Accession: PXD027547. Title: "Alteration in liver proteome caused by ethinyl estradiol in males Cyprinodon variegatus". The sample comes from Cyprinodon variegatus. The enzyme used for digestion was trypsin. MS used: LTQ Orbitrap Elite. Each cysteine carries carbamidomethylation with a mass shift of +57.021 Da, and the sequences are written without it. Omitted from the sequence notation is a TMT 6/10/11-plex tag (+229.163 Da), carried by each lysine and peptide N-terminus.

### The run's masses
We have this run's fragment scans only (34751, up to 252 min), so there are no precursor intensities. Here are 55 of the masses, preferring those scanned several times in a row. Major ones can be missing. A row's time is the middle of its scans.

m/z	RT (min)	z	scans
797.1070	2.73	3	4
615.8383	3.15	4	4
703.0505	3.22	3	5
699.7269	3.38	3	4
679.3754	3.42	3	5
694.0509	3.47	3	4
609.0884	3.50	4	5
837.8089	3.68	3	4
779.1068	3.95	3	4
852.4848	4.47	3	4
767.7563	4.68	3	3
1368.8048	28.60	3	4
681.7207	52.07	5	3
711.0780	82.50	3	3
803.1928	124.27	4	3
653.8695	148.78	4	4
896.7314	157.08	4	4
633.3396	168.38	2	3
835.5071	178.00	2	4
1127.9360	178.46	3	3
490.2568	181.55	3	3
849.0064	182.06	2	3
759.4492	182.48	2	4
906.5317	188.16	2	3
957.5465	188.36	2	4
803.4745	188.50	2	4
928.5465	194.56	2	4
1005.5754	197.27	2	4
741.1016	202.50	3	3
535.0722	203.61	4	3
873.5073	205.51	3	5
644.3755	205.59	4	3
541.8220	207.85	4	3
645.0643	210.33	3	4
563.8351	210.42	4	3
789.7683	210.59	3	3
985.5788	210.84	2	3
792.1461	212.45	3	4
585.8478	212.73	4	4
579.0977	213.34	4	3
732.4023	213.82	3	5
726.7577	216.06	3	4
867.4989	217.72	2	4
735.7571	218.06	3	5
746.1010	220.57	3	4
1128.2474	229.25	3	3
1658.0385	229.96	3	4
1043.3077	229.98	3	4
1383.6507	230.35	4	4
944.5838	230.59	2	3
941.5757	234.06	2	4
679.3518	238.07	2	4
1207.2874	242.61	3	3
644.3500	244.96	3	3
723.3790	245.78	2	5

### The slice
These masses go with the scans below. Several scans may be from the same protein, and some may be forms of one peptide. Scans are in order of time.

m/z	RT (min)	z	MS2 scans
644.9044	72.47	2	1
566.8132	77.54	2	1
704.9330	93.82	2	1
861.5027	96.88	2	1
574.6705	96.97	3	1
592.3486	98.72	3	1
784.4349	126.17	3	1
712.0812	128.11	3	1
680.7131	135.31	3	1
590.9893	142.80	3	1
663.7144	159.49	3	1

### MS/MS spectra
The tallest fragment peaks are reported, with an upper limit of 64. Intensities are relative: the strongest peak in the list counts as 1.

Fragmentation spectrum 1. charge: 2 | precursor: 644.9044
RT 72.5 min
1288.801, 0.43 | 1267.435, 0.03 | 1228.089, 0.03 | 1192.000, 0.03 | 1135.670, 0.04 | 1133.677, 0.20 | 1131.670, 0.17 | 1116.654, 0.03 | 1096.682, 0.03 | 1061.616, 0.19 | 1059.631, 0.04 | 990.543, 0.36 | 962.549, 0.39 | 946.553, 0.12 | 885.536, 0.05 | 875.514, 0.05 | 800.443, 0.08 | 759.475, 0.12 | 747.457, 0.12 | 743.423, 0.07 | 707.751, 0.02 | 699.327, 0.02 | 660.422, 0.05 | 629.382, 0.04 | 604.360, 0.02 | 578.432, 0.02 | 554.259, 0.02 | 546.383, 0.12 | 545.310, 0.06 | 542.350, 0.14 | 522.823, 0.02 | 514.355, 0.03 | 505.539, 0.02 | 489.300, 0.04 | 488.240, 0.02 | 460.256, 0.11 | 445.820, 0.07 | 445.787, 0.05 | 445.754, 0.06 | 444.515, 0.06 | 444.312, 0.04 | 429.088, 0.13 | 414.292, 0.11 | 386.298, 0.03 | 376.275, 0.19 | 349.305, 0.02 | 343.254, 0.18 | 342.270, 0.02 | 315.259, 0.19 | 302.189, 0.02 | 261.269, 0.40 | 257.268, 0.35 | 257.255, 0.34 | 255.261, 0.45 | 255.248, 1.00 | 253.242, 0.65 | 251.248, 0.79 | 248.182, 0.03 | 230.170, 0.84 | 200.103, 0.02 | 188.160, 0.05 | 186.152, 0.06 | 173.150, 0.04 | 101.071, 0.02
Interpreted peaks: 376.275 y1, 546.383 y3, 660.422 y4, 747.457 y5, 875.514 y6, 946.553 y7, 343.254 b1, 414.292 b2, 542.350 b3, 629.382 b4, 743.423 b5, 800.443 b6, 315.259 a1, 386.298 a2, 514.355 a3, 1288.801 precursor, 101.071 Imm-Q, 230.170 whole tag
Best match: IAQSNGIK
Confidence in the match: 99%
Competing matches: n/a
Source protein: Actinin alpha 4 (A0A3Q2DD20)

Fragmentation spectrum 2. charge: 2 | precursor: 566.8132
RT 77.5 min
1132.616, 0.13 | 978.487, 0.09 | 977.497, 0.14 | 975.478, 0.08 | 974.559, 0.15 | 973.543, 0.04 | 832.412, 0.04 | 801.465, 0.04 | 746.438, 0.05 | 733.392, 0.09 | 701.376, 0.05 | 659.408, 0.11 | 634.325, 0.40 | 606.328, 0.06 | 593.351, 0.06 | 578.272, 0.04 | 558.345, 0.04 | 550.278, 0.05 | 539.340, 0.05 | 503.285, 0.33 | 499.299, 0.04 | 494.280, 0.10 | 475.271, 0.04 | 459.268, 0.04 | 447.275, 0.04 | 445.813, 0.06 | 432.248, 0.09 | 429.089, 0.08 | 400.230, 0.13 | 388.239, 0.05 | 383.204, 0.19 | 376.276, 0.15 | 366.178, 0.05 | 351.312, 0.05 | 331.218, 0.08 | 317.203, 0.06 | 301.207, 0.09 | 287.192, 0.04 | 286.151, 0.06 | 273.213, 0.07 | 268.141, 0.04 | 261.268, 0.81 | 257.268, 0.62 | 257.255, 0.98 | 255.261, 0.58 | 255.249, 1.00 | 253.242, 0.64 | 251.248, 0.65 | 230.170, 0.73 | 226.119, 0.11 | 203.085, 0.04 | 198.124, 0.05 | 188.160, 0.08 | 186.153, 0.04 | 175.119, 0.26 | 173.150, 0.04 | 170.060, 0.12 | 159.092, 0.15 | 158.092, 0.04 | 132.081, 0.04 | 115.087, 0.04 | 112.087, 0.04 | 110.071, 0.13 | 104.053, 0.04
Interpreted peaks: 175.119 y1, 400.230 y3, 499.299 y4, 701.376 y6, 832.412 y7, 301.207 b1, 432.248 b2, 503.285 b3, 634.325 b4, 733.392 b5, 158.092 y1-NH3, 286.151 y2-NH3, 383.204 y3-NH3, 273.213 a1, 606.328 a4, 1132.616 precursor, 104.053 Imm-M, 112.087 Imm-R-NH3, 230.170 whole tag
Best match: AMAMVPQR
Confidence in the match: 99%
Competing matches: n/a
Source protein: Actinin alpha 4 (A0A3Q2DD20)

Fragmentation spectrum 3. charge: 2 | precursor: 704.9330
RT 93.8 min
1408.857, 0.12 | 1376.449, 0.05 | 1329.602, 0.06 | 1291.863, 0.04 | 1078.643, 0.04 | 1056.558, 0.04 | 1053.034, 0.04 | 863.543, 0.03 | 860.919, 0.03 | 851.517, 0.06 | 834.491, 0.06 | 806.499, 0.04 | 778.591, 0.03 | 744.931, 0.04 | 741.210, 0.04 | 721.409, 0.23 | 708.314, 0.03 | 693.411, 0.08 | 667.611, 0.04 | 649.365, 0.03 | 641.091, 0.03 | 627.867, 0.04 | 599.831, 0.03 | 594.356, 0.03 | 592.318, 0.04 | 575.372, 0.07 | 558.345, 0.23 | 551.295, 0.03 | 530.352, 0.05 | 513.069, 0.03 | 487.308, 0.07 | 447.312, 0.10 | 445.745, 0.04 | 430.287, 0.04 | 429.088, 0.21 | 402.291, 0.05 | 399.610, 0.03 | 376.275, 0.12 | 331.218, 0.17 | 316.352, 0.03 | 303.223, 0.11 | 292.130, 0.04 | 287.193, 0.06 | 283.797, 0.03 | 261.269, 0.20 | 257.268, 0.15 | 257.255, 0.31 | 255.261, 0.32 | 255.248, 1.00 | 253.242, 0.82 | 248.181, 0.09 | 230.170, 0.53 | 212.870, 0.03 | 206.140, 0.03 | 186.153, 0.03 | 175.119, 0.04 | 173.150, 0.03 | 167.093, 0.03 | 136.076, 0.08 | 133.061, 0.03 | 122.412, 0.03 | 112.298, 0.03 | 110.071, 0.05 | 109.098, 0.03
Interpreted peaks: 376.275 y1, 447.312 y2, 575.372 y3, 851.517 y5, 1078.643 y8, 331.218 b1, 430.287 b2, 487.308 b3, 558.345 b4, 721.409 b5, 834.491 b6, 303.223 a1, 402.291 a2, 530.352 a4, 693.411 a5, 806.499 a6, 1408.857 precursor, 292.130 internal-GAY, 136.076 Imm-Y, 230.170 whole tag
Best match: TVGAYIQAK
Confidence in the match: 99%
Competing matches: n/a
Source protein: Actinin alpha 4 (A0A3Q2DD20)

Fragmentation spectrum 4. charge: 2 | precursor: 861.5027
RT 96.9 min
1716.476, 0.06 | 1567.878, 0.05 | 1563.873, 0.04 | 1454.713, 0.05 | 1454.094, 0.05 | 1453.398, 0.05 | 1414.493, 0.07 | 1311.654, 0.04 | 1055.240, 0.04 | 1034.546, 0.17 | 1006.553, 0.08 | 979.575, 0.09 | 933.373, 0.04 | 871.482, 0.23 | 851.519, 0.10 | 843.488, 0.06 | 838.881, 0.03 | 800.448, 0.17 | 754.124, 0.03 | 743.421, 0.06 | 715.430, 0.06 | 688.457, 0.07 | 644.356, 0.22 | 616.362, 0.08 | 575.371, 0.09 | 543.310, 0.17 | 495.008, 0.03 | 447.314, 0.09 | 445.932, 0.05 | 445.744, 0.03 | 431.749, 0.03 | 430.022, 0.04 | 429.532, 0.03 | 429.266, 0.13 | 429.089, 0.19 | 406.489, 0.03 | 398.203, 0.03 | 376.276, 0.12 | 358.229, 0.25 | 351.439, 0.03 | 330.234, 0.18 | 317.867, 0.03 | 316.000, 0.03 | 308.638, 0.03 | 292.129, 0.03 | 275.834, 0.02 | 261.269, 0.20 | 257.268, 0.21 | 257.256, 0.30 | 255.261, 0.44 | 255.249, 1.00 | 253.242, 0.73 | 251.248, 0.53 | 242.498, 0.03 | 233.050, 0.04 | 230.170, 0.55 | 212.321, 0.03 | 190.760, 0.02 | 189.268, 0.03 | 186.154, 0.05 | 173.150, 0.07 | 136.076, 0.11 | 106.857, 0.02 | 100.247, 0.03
Against scan 3, this peptide measures about 313.14 Da heavier. Recurring here: that scan's y1, y2, y3 and y5. Shifted by that mass: that scan's b1 to 644.356 (b4 here), b2 to 743.421 (b5 here), b3 to 800.448 (b6 here), b4 to 871.482 (b7 here), b5 to 1034.546 (b8 here).
Interpreted peaks: 376.276 y1, 447.314 y2, 575.371 y3, 688.457 y4, 851.519 y5, 979.575 y7, 358.229 b1, 429.266 b2, 543.310 b3, 644.356 b4, 743.421 b5, 800.448 b6, 871.482 b7, 1034.546 b8, 330.234 a1, 616.362 a4, 715.430 a5, 843.488 a7, 1006.553 a8, 292.129 internal-GAY, 136.076 Imm-Y, 230.170 whole tag
Best match: QANTVGAYIQAK
Confidence in the match: 99%
Competing matches: n/a
Source protein: Actinin alpha 4 (A0A3Q2DD20)

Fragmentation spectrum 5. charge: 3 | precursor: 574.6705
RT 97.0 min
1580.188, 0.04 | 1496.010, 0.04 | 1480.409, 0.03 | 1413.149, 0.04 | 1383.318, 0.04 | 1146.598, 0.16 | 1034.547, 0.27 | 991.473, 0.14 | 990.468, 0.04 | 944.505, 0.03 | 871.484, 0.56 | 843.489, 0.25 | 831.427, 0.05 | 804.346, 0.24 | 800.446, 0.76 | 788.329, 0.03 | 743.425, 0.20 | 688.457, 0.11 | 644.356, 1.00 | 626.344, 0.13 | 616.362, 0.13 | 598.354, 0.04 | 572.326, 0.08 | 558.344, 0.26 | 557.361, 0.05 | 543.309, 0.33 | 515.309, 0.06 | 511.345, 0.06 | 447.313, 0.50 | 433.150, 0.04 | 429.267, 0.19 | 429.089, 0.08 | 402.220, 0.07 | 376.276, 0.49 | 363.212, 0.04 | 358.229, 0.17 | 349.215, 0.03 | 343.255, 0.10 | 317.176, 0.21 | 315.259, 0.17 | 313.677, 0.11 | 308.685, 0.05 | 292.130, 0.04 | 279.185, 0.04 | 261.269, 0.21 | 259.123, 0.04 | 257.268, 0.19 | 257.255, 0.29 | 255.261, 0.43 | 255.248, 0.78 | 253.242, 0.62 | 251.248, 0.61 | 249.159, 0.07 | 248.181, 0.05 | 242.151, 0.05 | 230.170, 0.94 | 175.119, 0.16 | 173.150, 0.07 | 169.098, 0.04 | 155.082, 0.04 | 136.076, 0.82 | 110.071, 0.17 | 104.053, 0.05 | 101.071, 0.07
Same neutral mass as scan 4, at another charge and at about the same time. Shared peaks include that scan's b4, b5, b6, b7, b8, y1, y2 and y4.
Interpreted peaks: 376.276 y1, 447.313 y2, 688.457 y4, 358.229 b1, 429.267 b2, 543.309 b3, 644.356 b4, 743.425 b5, 800.446 b6, 871.484 b7, 1034.547 b8, 557.361 y3-H2O, 558.344 y3-NH3, 626.344 b4-H2O, 515.309 a3, 616.362 a4, 843.489 a7, 242.151 internal-IQ, 292.130 internal-GAY, 101.071 Imm-Q, 136.076 Imm-Y, 230.170 whole tag
Best match: QANTVGAYIQAK
Confidence in the match: 99%
Competing matches: n/a
Source protein: Actinin alpha 4 (A0A3Q2DD20)

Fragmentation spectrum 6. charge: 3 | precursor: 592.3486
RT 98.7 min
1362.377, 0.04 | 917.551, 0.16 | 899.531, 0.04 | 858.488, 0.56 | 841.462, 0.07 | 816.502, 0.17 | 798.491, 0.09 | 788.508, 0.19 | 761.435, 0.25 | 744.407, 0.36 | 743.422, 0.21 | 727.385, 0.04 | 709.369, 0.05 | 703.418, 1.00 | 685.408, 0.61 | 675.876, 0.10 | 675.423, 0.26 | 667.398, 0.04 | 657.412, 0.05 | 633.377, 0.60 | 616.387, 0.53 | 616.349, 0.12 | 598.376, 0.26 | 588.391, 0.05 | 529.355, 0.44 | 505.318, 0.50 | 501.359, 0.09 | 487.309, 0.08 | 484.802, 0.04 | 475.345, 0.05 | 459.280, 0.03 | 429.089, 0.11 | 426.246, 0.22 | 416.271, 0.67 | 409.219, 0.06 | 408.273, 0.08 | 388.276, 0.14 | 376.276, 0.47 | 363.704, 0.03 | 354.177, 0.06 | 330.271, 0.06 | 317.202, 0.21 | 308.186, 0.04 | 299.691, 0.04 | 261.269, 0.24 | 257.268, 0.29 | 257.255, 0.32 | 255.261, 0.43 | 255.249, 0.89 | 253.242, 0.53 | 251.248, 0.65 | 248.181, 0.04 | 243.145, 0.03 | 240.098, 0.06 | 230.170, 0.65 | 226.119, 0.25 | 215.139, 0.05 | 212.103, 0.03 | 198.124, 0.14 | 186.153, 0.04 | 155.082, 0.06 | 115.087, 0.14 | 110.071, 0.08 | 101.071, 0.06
Interpreted peaks: 376.276 y1, 505.318 y2, 633.377 y3, 761.435 y4, 858.488 y5, 317.202 b1, 416.271 b2, 529.355 b3, 616.387 b4, 703.418 b5, 816.502 b6, 917.551 b7, 487.309 y2-H2O, 616.349 y3-NH3, 308.186 y3-H2O(2+), 743.422 y4-H2O, 744.407 y4-NH3, 841.462 y5-NH3, 598.376 b4-H2O, 685.408 b5-H2O, 798.491 b6-H2O, 899.531 b7-H2O, 388.276 a2, 501.359 a3, 588.391 a4, 675.423 a5, 788.508 a6, 198.124 internal-PQ-CO, 215.139 internal-IT, 226.119 internal-PQ, 354.177 internal-PQQ, 101.071 Imm-Q, 230.170 whole tag
Best match: SVISSITPQQEK
Confidence in the match: 99%
Competing matches: n/a
Source protein: ATP synthase subunit b (A0A3Q2CIH7)

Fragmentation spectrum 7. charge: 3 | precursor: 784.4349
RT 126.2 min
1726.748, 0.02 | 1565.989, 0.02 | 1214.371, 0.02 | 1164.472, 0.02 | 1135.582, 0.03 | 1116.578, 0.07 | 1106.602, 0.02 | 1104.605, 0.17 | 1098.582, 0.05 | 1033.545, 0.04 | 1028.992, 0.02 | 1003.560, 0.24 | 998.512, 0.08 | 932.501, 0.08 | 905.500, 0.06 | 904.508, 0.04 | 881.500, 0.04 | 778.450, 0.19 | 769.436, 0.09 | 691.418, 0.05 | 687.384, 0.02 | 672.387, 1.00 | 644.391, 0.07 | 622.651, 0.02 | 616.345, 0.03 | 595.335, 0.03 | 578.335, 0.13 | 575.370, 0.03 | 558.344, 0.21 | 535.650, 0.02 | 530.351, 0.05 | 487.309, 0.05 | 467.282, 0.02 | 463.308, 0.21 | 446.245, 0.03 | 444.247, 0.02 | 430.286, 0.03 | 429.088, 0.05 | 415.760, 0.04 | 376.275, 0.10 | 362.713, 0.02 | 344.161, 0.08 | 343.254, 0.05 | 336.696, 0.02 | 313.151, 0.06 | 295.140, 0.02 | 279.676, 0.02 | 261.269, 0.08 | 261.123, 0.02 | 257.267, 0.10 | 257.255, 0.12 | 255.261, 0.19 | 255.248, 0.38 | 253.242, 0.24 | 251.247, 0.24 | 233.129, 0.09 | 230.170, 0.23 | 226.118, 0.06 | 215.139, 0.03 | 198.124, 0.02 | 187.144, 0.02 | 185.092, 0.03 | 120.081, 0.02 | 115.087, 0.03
Interpreted peaks: 376.275 y1, 463.308 y2, 578.335 y3, 691.418 y4, 778.450 y5, 1003.560 y7, 1104.605 y8, 343.254 b1, 430.286 b2, 487.309 b3, 558.344 b4, 672.387 b5, 769.436 b6, 932.501 b7, 1033.545 b8, 1116.578 b9-H2O, 530.351 a4, 644.391 a5, 904.508 a7, 187.144 internal-TI-CO, 198.124 internal-PQ-CO, 215.139 internal-TI, 226.118 internal-PQ, 233.129 internal-PY-CO, 261.123 internal-PY, 295.140 internal-PQS-H2O, 313.151 internal-PQS, 230.170 whole tag
Best match: LSGANPYTTITPQSIDSK
Confidence in the match: 99%
Competing matches: n/a
Source protein: Actinin alpha 4 (A0A3Q2DD20)

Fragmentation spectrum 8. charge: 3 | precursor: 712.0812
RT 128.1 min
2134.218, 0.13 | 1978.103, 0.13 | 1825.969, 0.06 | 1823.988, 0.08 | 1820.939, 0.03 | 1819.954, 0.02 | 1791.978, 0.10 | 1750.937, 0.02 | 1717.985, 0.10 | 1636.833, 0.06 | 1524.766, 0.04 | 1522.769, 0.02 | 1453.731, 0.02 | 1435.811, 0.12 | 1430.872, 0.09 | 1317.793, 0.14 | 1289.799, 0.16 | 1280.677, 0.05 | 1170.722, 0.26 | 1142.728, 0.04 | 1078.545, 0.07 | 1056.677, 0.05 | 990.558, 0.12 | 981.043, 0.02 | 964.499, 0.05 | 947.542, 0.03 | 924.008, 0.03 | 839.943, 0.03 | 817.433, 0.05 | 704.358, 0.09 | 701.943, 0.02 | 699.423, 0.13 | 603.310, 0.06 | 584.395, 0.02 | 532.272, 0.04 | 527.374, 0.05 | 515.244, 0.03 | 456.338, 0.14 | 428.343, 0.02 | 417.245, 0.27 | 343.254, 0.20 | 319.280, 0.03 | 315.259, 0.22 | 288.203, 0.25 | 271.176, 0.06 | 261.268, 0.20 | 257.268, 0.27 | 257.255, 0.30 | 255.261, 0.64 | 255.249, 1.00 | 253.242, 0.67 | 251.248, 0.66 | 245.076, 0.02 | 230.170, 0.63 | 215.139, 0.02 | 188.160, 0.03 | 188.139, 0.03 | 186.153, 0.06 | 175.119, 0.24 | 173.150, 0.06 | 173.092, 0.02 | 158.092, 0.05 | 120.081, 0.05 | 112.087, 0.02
Interpreted peaks: 175.119 y1, 288.203 y2, 417.245 y3, 532.272 y4, 603.310 y5, 704.358 y6, 817.433 y7, 964.499 y8, 1078.545 y9, 1435.811 y10, 839.943 y13(2+), 1791.978 y14, 343.254 b1, 456.338 b2, 527.374 b3, 584.395 b4, 699.423 b5, 1056.677 b6, 1170.722 b7, 1317.793 b8, 1430.872 b9, 1717.985 b12, 924.008 b13(2+), 158.092 y1-NH3, 271.176 y2-NH3, 515.244 y4-NH3, 315.259 a1, 428.343 a2, 1142.728 a7, 1289.799 a8, 2134.218 precursor, 112.087 Imm-R-NH3, 120.081 Imm-F, 230.170 whole tag
Best match: ILAGDKNFITADELR
Confidence in the match: 99%
Competing matches: n/a
Source protein: Actinin alpha 4 (A0A3Q2DD20)

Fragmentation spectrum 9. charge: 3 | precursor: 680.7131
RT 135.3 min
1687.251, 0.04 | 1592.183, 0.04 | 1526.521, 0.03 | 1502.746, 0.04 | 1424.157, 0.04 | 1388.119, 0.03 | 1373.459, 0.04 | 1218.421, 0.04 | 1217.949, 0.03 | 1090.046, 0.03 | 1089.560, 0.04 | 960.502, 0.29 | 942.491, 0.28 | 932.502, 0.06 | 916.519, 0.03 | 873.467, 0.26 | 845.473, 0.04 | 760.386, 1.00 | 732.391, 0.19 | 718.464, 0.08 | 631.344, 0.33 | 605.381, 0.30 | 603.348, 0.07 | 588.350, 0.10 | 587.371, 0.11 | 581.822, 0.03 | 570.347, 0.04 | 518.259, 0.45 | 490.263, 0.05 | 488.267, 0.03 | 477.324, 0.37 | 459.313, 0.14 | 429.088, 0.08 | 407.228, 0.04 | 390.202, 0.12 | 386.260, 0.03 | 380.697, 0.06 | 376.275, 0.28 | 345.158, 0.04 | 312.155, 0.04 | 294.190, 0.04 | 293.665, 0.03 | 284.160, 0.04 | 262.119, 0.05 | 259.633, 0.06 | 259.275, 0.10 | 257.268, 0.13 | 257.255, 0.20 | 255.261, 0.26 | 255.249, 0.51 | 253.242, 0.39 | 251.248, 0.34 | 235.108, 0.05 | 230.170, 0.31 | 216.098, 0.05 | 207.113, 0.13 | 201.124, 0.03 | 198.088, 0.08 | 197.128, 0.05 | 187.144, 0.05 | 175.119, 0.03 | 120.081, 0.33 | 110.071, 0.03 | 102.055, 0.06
Interpreted peaks: 376.275 y1, 477.324 y2, 605.381 y3, 718.464 y4, 390.202 b1, 518.259 b2, 631.344 b3, 760.386 b4, 873.467 b5, 960.502 b6, 459.313 y2-H2O, 587.371 y3-H2O, 588.350 y3-NH3, 294.190 y3-H2O(2+), 942.491 b6-H2O, 1089.560 b7-H2O, 490.263 a2, 603.348 a3, 732.391 a4, 845.473 a5, 932.502 a6, 198.088 internal-NT-H2O, 201.124 internal-IS, 207.113 internal-SF-CO, 216.098 internal-NT, 235.108 internal-SF, 262.119 internal-FN, 102.055 Imm-E, 120.081 Imm-F, 230.170 whole tag
Best match: CQLEISFNTLQTK
Confidence in the match: 99%
Competing matches: n/a
Source protein: Actinin alpha 4 (A0A3Q2DD20)

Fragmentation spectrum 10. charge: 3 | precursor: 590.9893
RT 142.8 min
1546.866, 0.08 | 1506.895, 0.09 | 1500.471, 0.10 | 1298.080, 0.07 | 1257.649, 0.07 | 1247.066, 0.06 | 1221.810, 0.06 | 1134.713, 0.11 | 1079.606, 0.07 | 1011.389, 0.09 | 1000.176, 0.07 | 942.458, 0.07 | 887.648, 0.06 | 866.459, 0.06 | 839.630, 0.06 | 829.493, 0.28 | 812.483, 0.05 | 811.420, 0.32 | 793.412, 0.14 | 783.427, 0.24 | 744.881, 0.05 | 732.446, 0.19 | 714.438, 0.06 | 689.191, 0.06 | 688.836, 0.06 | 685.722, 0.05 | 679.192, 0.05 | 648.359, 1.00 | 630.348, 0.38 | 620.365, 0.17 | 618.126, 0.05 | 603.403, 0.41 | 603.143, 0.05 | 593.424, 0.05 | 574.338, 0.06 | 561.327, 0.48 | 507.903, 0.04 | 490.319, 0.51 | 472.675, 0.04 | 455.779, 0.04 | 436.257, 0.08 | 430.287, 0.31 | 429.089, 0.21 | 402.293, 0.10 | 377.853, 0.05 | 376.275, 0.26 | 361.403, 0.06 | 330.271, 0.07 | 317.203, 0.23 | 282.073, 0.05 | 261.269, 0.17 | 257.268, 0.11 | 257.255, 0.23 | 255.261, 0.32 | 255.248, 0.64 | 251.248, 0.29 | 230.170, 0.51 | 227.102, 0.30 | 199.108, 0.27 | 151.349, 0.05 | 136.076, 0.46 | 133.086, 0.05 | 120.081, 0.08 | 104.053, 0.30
Interpreted peaks: 376.275 y1, 490.319 y2, 603.403 y3, 732.446 y4, 829.493 y5, 317.203 b1, 430.287 b2, 561.327 b3, 648.359 b4, 811.420 b5, 942.458 b6, 714.438 y4-H2O, 630.348 b4-H2O, 793.412 b5-H2O, 402.293 a2, 620.365 a4, 783.427 a5, 199.108 internal-PE-CO, 227.102 internal-PE, 104.053 Imm-M, 136.076 Imm-Y, 230.170 whole tag
Best match: SIMSYMPEINK
Confidence in the match: 99%
Competing matches: n/a
Source protein: Actinin alpha 4 (A0A3Q2DD20)

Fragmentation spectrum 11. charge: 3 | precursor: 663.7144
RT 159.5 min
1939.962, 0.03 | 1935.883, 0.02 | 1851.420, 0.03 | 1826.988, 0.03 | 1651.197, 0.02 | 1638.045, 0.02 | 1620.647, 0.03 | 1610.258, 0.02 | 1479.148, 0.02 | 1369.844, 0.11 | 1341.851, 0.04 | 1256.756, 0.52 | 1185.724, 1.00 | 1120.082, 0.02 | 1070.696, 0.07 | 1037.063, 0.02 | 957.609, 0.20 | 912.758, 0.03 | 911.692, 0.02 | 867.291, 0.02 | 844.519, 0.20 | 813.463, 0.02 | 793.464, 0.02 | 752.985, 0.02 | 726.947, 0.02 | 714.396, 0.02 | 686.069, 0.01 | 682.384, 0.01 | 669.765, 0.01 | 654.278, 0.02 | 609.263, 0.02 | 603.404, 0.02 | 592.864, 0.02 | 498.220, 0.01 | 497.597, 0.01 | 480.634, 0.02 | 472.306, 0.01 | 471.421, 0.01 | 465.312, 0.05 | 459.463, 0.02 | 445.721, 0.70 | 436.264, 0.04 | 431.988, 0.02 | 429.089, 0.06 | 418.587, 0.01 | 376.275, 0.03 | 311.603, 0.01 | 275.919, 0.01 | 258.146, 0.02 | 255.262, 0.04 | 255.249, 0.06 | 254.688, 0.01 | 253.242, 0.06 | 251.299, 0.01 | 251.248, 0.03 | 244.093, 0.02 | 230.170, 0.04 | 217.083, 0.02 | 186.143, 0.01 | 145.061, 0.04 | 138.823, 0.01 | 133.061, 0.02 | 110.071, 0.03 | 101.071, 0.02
Interpreted peaks: 844.519 b3, 957.609 b4, 1070.696 b5, 1185.724 b6, 1256.756 b7, 1369.844 b8, 793.464 b10(2+), 145.061 y2-H2O, 258.146 y3-H2O, 726.947 b9-H2O(2+), 1341.851 a8, 217.083 internal-TD, 244.093 internal-DQ, 101.071 Imm-Q, 230.170 whole tag
Best match: KQELIDALTDQLGS
Confidence in the match: 85%
Competing matches: n/a
Source protein: DNA helicase (A0A3Q2DM14)

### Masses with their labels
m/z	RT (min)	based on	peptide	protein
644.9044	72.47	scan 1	IAQSNGIK	Actinin alpha 4 (A0A3Q2DD20)
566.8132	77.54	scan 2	AMAMVPQR	Actinin alpha 4 (A0A3Q2DD20)
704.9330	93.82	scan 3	TVGAYIQAK	Actinin alpha 4 (A0A3Q2DD20)
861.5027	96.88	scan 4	QANTVGAYIQAK	Actinin alpha 4 (A0A3Q2DD20)
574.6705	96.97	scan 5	QANTVGAYIQAK	Actinin alpha 4 (A0A3Q2DD20)
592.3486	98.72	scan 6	SVISSITPQQEK	ATP synthase subunit b (A0A3Q2CIH7)
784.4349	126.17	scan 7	LSGANPYTTITPQSIDSK	Actinin alpha 4 (A0A3Q2DD20)
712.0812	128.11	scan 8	ILAGDKNFITADELR	Actinin alpha 4 (A0A3Q2DD20)
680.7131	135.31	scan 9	CQLEISFNTLQTK	Actinin alpha 4 (A0A3Q2DD20)
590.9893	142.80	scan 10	SIMSYMPEINK	Actinin alpha 4 (A0A3Q2DD20)
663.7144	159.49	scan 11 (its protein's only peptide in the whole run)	KQELIDALTDQLGS	DNA helicase (A0A3Q2DM14) (rests on one peptide)

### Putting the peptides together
- Scans 1, 2, 3, 4, 5, 7, 8, 9 and 10: 8 peptides of Actinin alpha 4 (A0A3Q2DD20). These scans cover residues 338-350, 584-609, 613-620, 644-655, 683-693 and 841-855 of its 898 residues.